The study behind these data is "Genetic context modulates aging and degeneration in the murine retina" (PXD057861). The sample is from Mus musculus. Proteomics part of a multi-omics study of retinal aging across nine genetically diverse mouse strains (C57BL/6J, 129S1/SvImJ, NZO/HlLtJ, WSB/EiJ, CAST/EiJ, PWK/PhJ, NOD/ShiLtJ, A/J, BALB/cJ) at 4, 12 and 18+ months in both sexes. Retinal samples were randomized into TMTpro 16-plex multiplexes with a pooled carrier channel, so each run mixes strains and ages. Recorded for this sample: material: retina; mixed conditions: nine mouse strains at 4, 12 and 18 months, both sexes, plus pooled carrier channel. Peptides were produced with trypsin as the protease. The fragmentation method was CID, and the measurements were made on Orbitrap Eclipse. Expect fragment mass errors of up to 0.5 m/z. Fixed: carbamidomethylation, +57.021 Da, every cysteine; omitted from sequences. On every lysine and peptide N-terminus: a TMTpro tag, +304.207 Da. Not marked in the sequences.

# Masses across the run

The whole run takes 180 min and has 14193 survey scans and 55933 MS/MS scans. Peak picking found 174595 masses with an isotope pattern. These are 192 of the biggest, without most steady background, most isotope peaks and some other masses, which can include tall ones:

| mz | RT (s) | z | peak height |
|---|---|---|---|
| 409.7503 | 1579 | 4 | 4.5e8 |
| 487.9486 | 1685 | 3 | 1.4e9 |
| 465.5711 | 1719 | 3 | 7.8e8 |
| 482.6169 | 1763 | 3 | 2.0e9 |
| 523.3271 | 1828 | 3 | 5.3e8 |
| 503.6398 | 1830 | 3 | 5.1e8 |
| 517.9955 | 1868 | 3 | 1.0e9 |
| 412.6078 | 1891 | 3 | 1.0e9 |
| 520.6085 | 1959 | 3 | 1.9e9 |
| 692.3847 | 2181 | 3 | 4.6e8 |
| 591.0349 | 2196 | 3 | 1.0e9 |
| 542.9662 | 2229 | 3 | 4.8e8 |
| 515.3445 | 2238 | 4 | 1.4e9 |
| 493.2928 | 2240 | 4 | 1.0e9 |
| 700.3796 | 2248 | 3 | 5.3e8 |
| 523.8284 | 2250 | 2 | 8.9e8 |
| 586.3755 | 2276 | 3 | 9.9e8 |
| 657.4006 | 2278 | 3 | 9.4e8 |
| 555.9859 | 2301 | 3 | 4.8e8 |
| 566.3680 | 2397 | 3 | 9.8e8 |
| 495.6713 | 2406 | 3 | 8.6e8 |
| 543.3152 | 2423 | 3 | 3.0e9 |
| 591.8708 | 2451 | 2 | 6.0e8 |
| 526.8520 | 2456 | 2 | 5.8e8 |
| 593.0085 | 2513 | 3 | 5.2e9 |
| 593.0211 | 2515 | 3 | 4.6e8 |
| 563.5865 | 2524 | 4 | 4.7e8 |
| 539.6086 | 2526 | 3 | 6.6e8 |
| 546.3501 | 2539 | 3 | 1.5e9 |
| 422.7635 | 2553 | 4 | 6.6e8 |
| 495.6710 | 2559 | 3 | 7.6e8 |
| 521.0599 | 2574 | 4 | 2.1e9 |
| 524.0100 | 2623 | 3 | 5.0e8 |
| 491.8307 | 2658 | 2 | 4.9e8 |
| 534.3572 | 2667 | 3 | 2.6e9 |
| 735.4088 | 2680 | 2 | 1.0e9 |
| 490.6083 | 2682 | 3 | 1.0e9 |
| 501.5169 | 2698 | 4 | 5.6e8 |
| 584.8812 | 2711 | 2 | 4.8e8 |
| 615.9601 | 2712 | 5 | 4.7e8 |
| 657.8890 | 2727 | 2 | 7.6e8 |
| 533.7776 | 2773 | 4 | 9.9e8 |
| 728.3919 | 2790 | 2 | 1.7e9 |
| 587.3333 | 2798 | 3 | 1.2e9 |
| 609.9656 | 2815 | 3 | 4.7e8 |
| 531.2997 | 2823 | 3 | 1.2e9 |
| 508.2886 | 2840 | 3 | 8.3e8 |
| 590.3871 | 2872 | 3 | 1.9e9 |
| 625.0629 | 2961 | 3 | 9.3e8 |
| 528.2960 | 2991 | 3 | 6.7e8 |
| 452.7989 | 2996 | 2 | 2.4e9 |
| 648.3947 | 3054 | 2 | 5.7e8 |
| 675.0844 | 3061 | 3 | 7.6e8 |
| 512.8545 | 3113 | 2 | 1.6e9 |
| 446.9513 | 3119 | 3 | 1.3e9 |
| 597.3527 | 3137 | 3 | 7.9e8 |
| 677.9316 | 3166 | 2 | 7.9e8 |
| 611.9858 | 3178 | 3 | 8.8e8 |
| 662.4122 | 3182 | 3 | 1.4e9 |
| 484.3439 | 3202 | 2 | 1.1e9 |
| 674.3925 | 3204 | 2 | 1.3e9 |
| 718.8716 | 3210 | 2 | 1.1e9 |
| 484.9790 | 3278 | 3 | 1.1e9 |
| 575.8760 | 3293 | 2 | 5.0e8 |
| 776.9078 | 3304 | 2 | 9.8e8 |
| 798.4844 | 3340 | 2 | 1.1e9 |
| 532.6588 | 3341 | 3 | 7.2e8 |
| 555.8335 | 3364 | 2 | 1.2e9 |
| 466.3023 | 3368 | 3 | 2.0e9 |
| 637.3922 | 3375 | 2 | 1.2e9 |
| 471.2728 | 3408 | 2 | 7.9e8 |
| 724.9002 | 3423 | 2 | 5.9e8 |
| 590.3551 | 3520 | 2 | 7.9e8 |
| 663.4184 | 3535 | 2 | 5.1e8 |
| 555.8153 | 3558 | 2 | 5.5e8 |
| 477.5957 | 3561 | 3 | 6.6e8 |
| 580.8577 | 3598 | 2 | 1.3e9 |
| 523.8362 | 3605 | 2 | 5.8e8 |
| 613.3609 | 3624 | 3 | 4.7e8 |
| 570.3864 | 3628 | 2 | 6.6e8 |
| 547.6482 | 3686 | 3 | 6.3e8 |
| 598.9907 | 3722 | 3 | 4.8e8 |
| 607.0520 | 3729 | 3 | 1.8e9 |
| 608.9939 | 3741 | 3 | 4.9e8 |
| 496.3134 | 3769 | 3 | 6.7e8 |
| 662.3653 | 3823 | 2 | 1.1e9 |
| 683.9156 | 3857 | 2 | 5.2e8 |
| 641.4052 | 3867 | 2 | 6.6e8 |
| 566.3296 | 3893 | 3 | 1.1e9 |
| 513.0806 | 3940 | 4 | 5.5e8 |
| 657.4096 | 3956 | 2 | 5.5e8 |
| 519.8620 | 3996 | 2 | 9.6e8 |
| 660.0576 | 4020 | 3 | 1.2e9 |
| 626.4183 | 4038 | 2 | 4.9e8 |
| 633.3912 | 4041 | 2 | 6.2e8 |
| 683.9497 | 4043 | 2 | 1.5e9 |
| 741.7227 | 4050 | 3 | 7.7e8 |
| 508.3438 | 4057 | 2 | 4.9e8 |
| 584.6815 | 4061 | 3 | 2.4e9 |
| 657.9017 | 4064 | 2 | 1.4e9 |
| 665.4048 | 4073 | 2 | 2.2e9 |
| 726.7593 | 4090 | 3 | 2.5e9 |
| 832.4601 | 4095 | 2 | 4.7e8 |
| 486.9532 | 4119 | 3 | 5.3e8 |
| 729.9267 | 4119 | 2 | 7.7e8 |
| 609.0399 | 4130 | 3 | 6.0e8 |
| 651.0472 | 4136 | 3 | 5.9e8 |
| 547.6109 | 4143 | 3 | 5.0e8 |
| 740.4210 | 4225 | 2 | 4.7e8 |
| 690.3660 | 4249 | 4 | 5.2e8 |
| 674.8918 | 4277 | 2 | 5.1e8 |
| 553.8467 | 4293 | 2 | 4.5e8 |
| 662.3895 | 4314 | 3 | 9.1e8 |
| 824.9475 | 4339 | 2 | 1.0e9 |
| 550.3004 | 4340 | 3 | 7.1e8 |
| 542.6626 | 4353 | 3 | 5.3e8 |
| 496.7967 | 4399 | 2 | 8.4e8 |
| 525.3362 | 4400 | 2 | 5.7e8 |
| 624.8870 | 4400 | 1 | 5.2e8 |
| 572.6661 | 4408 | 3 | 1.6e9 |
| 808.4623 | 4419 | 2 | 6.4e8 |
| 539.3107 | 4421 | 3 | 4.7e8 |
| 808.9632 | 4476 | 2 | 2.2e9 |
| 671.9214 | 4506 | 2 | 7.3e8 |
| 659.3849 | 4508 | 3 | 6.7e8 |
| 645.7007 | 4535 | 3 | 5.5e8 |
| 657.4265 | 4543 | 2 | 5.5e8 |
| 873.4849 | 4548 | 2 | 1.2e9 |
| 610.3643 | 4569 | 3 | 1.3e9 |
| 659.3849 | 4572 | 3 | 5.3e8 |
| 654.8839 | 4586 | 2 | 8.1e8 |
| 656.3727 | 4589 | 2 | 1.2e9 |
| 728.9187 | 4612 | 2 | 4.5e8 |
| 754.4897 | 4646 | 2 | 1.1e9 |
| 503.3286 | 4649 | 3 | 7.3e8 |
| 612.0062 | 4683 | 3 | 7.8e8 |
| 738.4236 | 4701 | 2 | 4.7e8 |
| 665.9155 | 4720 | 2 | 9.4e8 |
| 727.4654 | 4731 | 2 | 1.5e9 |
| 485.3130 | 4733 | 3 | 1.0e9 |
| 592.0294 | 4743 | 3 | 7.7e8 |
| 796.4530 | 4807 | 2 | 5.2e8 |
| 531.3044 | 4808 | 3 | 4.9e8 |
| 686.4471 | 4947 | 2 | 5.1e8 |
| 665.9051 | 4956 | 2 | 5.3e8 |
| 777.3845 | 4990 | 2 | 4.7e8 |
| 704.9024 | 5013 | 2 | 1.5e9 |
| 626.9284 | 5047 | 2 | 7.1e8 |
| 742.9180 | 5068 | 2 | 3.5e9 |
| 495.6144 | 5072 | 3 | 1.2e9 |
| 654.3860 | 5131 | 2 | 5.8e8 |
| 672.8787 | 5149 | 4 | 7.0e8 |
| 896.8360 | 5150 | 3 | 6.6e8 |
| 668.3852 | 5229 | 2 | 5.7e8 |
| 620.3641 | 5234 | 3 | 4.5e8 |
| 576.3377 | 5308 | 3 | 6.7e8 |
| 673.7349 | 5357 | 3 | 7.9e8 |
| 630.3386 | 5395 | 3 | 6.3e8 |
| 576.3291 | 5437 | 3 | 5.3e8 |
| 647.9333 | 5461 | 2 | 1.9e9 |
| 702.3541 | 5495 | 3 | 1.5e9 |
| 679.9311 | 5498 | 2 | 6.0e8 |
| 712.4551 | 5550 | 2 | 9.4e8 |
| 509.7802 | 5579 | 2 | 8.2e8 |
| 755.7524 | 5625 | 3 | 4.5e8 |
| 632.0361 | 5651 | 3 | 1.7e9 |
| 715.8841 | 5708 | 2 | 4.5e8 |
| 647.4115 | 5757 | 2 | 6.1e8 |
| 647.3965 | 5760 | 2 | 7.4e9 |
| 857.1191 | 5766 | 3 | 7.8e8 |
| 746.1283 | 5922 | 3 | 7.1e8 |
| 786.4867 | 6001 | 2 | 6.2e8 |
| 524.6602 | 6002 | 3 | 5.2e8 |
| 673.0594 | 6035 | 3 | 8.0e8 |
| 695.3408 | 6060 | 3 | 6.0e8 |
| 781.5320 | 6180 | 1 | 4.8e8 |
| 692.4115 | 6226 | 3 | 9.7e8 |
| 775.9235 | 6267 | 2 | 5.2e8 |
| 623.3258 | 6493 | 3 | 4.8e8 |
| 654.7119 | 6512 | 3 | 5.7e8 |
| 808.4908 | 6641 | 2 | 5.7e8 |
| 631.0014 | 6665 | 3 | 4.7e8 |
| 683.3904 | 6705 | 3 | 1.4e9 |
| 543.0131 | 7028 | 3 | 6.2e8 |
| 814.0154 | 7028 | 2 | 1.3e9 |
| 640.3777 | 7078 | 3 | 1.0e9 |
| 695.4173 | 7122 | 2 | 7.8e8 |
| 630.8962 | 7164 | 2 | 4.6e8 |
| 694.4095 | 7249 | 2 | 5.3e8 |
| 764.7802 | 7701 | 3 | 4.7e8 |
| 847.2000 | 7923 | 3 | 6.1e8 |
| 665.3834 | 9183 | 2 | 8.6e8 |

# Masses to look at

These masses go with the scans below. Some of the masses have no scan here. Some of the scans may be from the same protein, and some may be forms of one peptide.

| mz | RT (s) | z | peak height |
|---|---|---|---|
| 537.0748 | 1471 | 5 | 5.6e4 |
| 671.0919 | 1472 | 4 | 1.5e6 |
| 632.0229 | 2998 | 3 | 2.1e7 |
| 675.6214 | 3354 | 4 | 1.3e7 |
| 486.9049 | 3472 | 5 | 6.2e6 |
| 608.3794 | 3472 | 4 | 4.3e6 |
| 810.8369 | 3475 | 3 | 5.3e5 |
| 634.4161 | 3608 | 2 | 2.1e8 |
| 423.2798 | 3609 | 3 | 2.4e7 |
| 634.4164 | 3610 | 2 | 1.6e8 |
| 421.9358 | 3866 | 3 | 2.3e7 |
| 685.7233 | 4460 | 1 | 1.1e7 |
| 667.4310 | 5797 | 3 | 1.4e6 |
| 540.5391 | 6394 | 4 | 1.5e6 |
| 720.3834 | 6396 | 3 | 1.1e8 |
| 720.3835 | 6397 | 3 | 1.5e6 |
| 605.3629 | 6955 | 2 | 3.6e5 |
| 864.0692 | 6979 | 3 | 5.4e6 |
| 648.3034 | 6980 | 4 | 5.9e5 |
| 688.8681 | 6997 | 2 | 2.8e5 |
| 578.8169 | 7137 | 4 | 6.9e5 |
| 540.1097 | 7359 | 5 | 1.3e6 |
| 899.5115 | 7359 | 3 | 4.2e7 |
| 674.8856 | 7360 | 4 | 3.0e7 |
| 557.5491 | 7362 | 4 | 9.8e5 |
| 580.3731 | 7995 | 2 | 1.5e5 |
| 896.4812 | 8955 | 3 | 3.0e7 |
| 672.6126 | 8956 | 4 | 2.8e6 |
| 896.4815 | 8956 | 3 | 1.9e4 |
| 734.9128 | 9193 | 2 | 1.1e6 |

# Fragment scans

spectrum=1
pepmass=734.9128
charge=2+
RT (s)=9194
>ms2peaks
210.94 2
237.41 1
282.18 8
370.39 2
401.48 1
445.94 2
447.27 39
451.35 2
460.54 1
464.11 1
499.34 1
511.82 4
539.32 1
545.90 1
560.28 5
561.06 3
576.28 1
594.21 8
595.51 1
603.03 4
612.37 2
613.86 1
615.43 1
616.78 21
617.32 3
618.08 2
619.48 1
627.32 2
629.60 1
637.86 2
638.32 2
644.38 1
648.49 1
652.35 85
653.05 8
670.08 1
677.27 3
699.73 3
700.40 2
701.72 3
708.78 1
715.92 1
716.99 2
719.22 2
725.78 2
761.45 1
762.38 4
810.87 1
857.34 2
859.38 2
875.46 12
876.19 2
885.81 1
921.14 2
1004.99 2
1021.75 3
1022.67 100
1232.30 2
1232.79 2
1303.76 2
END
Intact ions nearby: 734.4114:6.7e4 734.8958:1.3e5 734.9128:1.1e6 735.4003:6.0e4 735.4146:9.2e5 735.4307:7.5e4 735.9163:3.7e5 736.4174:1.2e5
Sequence: AAEWLFPLAF
Confidence in the match: 99%
Fragment matches: y4+ or b2+ at 447.27, y5+ at 594.21, b4+ at 762.38, b5+ at 875.46, y8+ at 1022.67, b9+ at 1303.76

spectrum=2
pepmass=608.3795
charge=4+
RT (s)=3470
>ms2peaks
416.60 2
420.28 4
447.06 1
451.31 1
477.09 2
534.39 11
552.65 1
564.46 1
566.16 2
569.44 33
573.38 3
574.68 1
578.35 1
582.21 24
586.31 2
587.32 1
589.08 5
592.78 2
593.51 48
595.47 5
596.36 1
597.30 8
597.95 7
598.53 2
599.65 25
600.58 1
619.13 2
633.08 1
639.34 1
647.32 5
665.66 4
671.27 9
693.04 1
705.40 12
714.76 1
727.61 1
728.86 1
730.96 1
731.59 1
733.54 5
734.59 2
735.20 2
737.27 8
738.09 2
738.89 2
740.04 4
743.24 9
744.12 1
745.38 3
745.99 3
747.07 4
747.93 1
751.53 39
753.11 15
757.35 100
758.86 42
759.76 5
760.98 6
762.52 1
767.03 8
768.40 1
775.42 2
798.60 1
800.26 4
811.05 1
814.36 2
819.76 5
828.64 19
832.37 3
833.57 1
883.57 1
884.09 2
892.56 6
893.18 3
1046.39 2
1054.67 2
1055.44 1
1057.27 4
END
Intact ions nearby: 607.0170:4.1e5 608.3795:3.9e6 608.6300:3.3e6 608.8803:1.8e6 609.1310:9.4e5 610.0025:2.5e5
Sequence: DNIQGITKPAIRRLAR
Confidence in the match: 99%
Fragment matches: b1+ at 420.28, b2+ at 534.39, b3+ at 647.32, y5+ or y15+++ at 671.27, b8++ at 740.04, y10++ at 743.24, b15+++ at 753.11, b4-H2O+ at 757.35, y11++ at 800.26, y12++ at 828.64, b5+ at 832.37, b5+ 13C at 833.57, y13++ at 892.56

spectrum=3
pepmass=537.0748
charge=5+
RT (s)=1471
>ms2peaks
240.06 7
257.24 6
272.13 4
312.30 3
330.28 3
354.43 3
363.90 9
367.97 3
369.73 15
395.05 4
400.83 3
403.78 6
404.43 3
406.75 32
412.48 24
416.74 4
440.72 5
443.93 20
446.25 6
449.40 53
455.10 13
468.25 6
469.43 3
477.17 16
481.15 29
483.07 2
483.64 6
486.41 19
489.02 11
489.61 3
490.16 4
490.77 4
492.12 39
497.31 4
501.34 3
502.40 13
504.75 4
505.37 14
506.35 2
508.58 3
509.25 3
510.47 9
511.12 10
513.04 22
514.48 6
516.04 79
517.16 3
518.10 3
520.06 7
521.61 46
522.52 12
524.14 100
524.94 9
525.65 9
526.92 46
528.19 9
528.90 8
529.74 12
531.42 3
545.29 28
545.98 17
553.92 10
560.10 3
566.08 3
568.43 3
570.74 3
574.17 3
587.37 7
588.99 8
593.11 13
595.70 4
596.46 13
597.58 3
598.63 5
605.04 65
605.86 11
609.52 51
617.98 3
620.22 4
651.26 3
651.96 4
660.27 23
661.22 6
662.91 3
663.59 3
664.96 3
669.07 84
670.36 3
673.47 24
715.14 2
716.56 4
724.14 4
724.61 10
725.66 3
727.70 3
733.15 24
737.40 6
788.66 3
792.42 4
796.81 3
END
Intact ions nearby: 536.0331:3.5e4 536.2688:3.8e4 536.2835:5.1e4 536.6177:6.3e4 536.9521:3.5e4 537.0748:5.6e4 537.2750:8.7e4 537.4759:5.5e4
Sequence: LREEEQQQQQQQQQQQHR
Confidence in the match: 95%
Fragment matches: b6++ at 545.29, y9++ at 605.04, b7++ at 609.52, y10++ at 669.07, b8++ at 673.47, y11++ at 733.15

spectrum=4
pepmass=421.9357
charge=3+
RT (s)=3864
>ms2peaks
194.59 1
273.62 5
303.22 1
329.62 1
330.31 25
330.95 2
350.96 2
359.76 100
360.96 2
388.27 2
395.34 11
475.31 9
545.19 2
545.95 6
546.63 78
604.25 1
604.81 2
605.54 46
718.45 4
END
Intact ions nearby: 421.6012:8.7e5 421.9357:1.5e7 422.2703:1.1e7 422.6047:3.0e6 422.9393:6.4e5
Sequence: VSPAGPK
Confidence in the match: 60%
Fragment matches: b4++ at 330.31, y3+ at 605.54

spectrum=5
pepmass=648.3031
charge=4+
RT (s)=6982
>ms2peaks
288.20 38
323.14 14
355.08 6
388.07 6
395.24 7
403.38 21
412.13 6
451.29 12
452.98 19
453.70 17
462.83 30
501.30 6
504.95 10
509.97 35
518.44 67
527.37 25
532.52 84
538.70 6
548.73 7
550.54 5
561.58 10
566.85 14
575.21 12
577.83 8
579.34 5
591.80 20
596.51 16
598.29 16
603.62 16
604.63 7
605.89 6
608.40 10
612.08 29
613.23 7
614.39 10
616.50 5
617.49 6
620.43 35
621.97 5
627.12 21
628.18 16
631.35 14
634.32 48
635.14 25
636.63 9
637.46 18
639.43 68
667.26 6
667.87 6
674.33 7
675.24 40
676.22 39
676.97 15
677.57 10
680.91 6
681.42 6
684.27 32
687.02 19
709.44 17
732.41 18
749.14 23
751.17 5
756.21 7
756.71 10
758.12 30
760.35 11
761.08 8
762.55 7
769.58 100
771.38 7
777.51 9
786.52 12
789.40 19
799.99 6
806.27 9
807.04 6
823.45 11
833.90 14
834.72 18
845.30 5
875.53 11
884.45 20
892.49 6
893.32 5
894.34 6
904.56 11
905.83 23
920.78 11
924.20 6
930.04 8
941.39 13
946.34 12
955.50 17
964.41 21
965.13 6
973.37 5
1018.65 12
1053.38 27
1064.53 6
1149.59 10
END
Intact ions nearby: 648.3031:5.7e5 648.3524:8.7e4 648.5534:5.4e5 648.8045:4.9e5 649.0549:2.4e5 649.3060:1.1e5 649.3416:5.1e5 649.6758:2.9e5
Sequence: MCINTEWGAFGDDGSLEDIR
Confidence in the match: 99%
Fragment matches: y2+ at 288.20, y3+ at 403.38, y8++ at 452.98, b5++ at 462.83, y4+ at 532.52, b2+ at 596.51, a3+ at 681.42, b3+ at 709.44, y6+ at 732.41, b10-H2O++ at 749.14, b10++ at 758.12, y14++ at 769.58, y7-H2O+ at 771.38, b11++ at 786.52, y7+ at 789.40, b4+ at 823.45, y15++ at 833.90, y16++ at 884.45, y8+ at 904.56, b14++ at 930.04, y17++ at 941.39, b6+ at 1053.38

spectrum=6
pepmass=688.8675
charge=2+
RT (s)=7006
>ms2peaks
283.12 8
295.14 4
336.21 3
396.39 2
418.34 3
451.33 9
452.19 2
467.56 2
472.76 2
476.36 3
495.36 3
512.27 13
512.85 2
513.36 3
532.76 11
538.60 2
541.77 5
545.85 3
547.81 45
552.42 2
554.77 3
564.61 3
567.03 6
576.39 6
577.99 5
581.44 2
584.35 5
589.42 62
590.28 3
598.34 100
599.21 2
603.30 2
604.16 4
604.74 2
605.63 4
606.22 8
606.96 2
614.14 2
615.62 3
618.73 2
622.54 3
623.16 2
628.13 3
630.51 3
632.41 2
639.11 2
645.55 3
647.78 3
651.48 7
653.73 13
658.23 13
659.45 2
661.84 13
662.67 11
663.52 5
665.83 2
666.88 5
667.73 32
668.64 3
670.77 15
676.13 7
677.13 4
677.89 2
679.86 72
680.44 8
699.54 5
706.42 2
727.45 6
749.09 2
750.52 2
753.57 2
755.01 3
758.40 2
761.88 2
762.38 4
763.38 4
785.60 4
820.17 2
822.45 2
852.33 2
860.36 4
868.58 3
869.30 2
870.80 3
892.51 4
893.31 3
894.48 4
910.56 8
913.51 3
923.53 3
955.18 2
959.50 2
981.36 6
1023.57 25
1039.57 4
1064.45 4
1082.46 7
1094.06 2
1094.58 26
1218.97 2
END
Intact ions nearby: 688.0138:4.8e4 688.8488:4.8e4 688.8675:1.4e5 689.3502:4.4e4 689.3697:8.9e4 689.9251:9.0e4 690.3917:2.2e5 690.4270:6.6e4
Sequence: no reliable match

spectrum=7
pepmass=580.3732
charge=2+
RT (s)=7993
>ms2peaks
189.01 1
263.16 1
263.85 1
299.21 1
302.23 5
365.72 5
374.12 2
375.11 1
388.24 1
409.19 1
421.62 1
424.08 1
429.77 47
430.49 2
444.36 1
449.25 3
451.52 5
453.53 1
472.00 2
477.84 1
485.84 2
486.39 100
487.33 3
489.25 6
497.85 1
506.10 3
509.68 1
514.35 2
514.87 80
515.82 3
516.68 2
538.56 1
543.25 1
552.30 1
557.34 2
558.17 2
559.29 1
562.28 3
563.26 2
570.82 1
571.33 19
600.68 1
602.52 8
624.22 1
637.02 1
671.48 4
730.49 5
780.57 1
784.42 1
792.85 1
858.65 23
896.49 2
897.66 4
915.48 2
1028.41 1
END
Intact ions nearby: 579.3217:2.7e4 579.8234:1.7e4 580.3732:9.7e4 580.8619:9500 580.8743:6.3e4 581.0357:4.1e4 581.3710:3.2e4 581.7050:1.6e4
Sequence: AILQQLGL
Confidence in the match: 99%
Fragment matches: y3+ at 302.23, b2+ at 489.25, y5+ at 558.17, precursor-H2O++ at 571.33, b3+ at 602.52, y6+ at 671.48, b4+ at 730.49, b5+ at 858.65

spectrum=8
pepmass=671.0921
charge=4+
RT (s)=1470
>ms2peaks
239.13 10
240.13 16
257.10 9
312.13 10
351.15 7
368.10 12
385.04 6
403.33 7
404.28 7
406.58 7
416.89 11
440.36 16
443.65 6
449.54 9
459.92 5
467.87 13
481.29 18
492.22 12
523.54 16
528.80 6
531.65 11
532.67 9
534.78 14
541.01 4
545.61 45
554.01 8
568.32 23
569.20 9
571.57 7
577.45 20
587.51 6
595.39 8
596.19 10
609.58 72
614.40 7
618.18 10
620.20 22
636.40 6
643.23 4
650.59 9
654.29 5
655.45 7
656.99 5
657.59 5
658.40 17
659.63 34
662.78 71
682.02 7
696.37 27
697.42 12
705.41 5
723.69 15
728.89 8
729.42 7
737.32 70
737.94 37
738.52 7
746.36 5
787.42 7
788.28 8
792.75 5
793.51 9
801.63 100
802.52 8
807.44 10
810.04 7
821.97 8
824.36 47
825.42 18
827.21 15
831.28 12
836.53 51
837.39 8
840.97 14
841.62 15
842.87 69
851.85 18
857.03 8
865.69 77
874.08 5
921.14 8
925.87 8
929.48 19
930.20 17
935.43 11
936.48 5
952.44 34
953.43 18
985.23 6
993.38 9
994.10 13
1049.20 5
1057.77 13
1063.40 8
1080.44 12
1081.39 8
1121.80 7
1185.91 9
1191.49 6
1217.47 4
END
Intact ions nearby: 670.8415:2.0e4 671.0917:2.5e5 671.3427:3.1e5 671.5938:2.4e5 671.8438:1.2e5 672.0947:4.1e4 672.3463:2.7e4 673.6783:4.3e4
Sequence: LREEEQQQQQQQQQQQHR
Confidence in the match: 99%
Fragment matches: y2+ at 312.13, b4++ at 416.89, y3+ at 440.36, b5++ at 481.29, b6++ at 545.61, y4+ at 568.32, y4+ 13C at 569.20, b7++ at 609.58, y5+ at 696.37, y5+ 13C at 697.42, b9++ at 737.32, b10++ at 801.63, y6-NH3+ at 807.44, y6+ at 824.36, y6+ 13C at 825.42, b17+++ at 836.53, b11++ at 865.69, b12++ at 929.48, y7-NH3+ at 935.43, y7-NH3+ 13C at 936.48, y7+ at 952.44, y7+ 13C at 953.43, b13++ at 993.38, b14++ at 1057.77, y8+ at 1080.44, y8+ 13C at 1081.39, b15++ at 1121.80, b16++ at 1185.91

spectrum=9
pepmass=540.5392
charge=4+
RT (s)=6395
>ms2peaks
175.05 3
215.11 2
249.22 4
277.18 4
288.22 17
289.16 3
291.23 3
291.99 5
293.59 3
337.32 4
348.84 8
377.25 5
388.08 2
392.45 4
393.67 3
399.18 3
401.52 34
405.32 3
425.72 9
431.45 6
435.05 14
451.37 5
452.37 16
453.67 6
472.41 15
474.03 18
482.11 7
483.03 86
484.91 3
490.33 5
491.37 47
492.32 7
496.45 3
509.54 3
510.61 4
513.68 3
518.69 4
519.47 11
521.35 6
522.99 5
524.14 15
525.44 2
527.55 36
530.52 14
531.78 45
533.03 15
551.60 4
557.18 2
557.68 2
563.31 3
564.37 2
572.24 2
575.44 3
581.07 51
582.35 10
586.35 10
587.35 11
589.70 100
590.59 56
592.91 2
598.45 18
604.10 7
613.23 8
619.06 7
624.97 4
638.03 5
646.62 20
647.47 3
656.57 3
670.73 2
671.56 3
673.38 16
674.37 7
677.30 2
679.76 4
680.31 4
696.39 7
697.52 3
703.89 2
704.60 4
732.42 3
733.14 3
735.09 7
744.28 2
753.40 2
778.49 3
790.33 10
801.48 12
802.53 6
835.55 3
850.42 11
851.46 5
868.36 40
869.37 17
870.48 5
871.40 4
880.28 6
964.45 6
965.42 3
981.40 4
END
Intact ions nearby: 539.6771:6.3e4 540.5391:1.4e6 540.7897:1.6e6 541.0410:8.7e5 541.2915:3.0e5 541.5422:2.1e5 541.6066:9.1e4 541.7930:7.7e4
Sequence: FEDGDLTLYQSNAILR
Confidence in the match: 99%
Fragment matches: y1+ at 175.05, y2+ at 288.22, y3+ or y7++ at 401.52, b1+ at 452.37, y4+ at 472.41, y8++ at 483.03, b6++ at 491.37, y9-H2O++ at 530.52, y10-H2O++ or b2+ at 581.07, y5+ at 586.35, y10++ at 589.70, b8++ at 598.45, y11++ at 646.62, y6+ at 673.38, y6+ 13C at 674.37, b3+ at 696.39, b3+ 13C at 697.52, b4+ at 753.40, y14++ at 790.33, y7+ at 801.48, y7+ 13C at 802.53, b5-H2O+ at 850.42, b5-H2O+ 13C at 851.46, b5+ at 868.36, b5+ 13C at 869.37, b6+ at 981.40

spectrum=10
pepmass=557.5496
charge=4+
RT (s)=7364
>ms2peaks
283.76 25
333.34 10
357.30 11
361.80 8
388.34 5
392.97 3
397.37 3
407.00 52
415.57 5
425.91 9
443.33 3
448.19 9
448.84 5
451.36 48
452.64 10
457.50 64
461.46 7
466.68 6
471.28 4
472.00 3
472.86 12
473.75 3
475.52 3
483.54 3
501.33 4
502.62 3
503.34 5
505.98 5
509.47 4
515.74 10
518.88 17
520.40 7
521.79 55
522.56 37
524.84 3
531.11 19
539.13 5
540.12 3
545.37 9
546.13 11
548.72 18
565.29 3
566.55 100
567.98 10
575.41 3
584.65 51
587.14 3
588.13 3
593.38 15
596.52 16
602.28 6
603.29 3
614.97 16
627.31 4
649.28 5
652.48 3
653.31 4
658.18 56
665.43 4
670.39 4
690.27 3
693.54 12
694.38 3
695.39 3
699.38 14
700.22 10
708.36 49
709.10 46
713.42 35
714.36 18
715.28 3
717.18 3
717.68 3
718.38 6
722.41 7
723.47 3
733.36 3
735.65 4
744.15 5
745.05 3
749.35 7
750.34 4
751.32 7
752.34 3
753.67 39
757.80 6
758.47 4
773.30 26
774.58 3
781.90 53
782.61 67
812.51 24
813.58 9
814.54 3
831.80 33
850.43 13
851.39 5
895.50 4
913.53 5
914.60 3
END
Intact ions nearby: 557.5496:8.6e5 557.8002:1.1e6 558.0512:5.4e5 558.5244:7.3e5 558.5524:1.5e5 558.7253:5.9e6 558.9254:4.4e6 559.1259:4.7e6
Sequence: GFGFVTFMDQAGVDK
Confidence in the match: 99%
Fragment matches: y2++ or b3++ at 283.76, y3++ at 333.34, y4++ at 361.80, y1+ at 451.36, y7++ at 518.88, b7-H2O++ at 521.79, b7++ at 531.11, y2+ or b3+ at 566.55, y8++ at 584.65, b8++ at 596.52, y9++ at 658.18, y3+ at 665.43, y10-H2O++ at 699.38, y10++ at 708.36, b4+ at 713.42, b4+ 13C at 714.36, y4+ at 722.41, y4+ 13C at 723.47, b11++ at 753.67, b12++ at 781.90, b5+ at 812.51, b5+ 13C at 813.58, y12++ or b13++ at 831.80, b6-H2O+ at 895.50, b6+ at 913.53, b6+ 13C at 914.60

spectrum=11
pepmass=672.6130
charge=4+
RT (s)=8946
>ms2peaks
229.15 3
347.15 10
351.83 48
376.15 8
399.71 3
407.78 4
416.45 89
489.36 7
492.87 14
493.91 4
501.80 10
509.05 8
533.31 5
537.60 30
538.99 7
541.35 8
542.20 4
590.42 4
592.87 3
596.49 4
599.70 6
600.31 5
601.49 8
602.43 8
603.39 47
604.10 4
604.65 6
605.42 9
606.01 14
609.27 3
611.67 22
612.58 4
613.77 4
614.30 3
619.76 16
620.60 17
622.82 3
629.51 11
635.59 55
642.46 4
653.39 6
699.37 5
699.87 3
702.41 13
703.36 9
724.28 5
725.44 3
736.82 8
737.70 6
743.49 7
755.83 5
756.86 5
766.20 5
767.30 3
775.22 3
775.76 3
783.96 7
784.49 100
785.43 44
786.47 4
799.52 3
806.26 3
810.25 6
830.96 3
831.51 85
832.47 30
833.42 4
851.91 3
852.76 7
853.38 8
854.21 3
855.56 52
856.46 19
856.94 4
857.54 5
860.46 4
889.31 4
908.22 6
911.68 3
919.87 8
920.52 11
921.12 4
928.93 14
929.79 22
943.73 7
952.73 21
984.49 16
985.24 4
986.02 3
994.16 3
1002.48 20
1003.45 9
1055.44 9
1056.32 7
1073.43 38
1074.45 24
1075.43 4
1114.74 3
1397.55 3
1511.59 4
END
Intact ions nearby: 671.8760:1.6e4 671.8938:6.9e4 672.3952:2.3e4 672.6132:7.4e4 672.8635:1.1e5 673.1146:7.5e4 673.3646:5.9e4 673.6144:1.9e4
Sequence: ALNVEPDGTGLTCSLAPNILSQL
Confidence in the match: 90%
Fragment matches: y3+ at 347.15, b4++ at 351.83, b5++ at 416.45, b2+ at 489.36, b3+ at 603.39, b4+ at 702.41, b12++ at 736.82, y7+ at 784.49, y7+ 13C at 785.43, b5+ at 831.51, b5+ 13C at 832.47, y8+ at 855.56, y8+ 13C at 856.46, b14++ at 860.46, b16++ at 952.73, b19++ at 1114.74

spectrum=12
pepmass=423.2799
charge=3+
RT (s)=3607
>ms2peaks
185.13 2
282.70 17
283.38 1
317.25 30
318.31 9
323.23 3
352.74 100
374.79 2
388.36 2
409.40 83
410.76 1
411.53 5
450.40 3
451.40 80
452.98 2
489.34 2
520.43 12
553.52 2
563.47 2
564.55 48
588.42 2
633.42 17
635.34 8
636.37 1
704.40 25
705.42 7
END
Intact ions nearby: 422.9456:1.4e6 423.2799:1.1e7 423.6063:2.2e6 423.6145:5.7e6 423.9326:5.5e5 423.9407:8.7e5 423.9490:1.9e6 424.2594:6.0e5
Sequence: TLGGALK
Confidence in the match: 98%
Fragment matches: y2++ at 282.70, b4++ at 317.25, b5++ at 352.74, b6++ at 409.40, y1+ at 451.40, y2+ at 564.55, b4+ at 633.42, y3+ at 635.34, y3+ 13C at 636.37, b5+ at 704.40, b5+ 13C at 705.42

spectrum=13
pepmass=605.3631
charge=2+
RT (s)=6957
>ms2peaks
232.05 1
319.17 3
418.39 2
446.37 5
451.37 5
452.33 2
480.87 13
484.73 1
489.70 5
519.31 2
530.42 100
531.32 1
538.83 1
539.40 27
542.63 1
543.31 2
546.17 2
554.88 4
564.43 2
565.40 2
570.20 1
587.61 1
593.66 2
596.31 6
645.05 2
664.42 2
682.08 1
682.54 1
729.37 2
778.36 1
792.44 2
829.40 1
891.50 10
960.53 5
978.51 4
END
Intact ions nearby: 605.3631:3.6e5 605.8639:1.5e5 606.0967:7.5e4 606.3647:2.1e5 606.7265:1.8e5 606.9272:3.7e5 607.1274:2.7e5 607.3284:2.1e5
Sequence: IFVGGLSVN
Confidence in the match: 99%
Fragment matches: y3+ at 319.17, b2+ at 565.40, precursor-H2O++ at 596.31, b3+ at 664.42, b6+ at 891.50, b7-H2O+ at 960.53, b7+ at 978.51

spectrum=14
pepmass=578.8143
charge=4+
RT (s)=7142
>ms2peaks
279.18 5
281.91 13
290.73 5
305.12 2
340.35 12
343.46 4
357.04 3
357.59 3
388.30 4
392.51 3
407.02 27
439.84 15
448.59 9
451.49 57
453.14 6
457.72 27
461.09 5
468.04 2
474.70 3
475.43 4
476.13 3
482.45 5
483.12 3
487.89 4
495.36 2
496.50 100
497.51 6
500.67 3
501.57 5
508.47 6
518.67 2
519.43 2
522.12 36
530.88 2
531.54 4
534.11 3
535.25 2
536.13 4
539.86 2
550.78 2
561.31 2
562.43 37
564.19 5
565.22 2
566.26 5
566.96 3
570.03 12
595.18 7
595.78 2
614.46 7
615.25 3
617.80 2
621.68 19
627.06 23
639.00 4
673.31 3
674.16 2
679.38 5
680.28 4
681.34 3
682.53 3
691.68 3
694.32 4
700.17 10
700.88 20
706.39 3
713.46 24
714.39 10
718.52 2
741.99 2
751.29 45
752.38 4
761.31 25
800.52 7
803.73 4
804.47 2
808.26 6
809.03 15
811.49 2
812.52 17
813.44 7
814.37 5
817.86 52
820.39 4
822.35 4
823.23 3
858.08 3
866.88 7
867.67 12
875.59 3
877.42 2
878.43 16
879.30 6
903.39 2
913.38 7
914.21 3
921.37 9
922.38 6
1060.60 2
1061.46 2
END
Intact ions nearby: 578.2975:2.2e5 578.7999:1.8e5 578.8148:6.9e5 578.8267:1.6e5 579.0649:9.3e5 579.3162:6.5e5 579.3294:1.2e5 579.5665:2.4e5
Sequence: GFGFVTFESEDIVEK
Confidence in the match: 99%
Fragment matches: y3++ at 340.35, b5++ at 407.02, y1+ at 451.49, b7-H2O++ at 522.12, y7++ at 562.43, y8++ at 627.06, y3+ at 679.38, y9++ at 700.17, b4+ at 713.46, b4+ 13C at 714.39, y10++ at 751.29, b11++ at 761.31, b5+ at 812.52, b5+ 13C at 813.44, b12++ at 817.86, b7+ at 1060.60

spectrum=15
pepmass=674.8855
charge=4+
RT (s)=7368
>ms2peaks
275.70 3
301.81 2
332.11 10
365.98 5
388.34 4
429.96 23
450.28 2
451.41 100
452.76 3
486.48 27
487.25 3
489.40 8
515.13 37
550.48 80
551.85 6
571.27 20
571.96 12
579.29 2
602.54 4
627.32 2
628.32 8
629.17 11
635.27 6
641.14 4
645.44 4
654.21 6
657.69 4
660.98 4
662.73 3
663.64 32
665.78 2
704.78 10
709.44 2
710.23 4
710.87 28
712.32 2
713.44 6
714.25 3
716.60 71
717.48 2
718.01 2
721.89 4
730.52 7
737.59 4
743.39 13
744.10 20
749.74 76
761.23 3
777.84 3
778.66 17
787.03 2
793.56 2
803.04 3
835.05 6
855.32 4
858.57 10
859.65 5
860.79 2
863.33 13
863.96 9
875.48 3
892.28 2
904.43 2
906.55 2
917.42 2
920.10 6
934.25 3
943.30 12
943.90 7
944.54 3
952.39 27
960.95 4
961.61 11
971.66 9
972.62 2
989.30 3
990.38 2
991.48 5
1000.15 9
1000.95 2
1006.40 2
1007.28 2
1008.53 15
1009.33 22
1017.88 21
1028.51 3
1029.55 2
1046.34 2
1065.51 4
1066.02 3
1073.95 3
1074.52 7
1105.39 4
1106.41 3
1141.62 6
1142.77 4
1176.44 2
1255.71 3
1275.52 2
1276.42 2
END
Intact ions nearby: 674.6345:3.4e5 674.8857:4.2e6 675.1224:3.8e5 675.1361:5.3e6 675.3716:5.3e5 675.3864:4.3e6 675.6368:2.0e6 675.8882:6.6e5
Against scan 7, the neutral mass is about 1536.78 Da heavier. Recurring here: scan 7's b2+, b3+, b4+ and b5+.
Sequence: AILQQLGLNSTCDDSILVK
Confidence in the match: 99%
Fragment matches: b5++ at 429.96, y1+ at 451.41, b6++ at 486.48, b2+ at 489.40, b7++ at 515.13, y2+ at 550.48, b3+ at 602.54, b9++ at 628.32, y3+ at 663.64, b4+ at 730.52, y11++ at 778.66, y12++ at 835.05, b5+ at 858.57, b5+ 13C at 859.65, y13++ at 863.33, y14++ at 920.10, b6+ at 971.66, b6+ 13C at 972.62, b16-H2O++ at 1008.53, b16++ at 1017.88

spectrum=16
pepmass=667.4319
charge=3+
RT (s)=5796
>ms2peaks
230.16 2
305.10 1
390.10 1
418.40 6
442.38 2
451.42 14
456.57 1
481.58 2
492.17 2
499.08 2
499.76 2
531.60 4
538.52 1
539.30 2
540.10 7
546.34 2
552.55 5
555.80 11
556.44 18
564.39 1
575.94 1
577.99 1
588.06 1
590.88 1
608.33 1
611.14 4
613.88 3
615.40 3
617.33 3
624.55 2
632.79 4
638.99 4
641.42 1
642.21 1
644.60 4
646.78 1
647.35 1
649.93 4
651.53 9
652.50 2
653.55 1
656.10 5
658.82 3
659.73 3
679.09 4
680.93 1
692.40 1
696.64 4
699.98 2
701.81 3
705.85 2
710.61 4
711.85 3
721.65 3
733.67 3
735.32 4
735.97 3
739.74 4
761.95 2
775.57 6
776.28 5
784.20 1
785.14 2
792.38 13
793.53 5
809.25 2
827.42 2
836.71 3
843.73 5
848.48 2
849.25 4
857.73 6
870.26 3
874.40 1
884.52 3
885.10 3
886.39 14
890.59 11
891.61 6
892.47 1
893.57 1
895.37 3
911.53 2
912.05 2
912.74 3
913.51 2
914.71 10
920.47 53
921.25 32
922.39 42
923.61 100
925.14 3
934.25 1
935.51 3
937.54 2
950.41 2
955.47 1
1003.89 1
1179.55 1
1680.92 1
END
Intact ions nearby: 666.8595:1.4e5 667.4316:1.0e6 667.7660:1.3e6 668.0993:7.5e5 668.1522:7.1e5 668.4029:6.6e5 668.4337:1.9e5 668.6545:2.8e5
Sequence: ILLMDLNKK
Confidence in the match: 90%
Fragment matches: b1+ at 418.40, y2++ at 442.38, y1+ at 451.42, b2+ at 531.60, y4++ at 555.80, b3+ at 644.60, y6++ at 679.09, y8++ at 792.38, b5+ at 890.59, b5+ 13C at 891.61

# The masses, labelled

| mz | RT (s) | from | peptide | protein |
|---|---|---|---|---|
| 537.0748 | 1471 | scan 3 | LREEEQQQQQQQQQQQHR | Lemd3 |
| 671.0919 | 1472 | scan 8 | LREEEQQQQQQQQQQQHR | Lemd3 |
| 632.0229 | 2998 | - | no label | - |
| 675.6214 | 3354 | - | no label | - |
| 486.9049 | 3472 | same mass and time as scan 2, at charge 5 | DNIQGITKPAIRRLAR | H4c1 |
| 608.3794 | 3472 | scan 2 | DNIQGITKPAIRRLAR | H4c1 |
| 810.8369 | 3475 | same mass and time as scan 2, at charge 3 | DNIQGITKPAIRRLAR | H4c1 |
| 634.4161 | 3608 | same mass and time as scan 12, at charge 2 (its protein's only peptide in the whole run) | TLGGALK | Pgghg (rests on one peptide) |
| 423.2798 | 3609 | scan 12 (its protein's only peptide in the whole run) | TLGGALK | Pgghg (rests on one peptide) |
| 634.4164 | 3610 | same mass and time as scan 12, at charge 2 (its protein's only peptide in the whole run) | TLGGALK | Pgghg (rests on one peptide) |
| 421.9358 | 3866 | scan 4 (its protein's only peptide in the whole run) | VSPAGPK (uncertain) | Trim40, if the peptide is right (rests on one peptide) |
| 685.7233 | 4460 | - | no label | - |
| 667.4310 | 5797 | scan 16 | ILLMDLNKK | Pon1 |
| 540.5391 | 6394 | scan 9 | FEDGDLTLYQSNAILR | Gstp1 (or a close relative) |
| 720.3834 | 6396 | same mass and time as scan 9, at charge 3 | FEDGDLTLYQSNAILR | Gstp1 (or a close relative) |
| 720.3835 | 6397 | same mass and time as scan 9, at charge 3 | FEDGDLTLYQSNAILR | Gstp1 (or a close relative) |
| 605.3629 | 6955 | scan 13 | IFVGGLSVN | Msi1 |
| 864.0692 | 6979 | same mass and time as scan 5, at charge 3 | MCINTEWGAFGDDGSLEDIR | Hk1 |
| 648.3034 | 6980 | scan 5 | MCINTEWGAFGDDGSLEDIR | Hk1 |
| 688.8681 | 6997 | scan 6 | no label | - |
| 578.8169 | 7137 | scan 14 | GFGFVTFESEDIVEK | Msi1 |
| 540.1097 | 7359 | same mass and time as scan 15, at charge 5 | AILQQLGLNSTCDDSILVK | Hk1 |
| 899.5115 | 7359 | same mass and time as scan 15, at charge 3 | AILQQLGLNSTCDDSILVK | Hk1 |
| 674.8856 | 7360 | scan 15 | AILQQLGLNSTCDDSILVK | Hk1 |
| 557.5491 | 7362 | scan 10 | GFGFVTFMDQAGVDK | Msi1 |
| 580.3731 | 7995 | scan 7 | AILQQLGL | Hk1 |
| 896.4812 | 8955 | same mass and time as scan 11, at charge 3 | ALNVEPDGTGLTCSLAPNILSQL | Prdx5 |
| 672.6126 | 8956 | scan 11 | ALNVEPDGTGLTCSLAPNILSQL | Prdx5 |
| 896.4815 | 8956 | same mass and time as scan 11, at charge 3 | ALNVEPDGTGLTCSLAPNILSQL | Prdx5 |
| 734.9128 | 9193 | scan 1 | AAEWLFPLAF | Sarm1 |

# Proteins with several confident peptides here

- Scans 5, 7 and 15: 3 peptides of Hexokinase-1 (Hk1, P17710). These scans cover residues 311-330 and 858-876 of its 974 residues.
- Scans 10, 13 and 14: 3 peptides of RNA-binding protein Musashi homolog 1 (Msi1, Q61474). These scans cover residues 62-76, 111-119 and 151-165 of its 362 residues.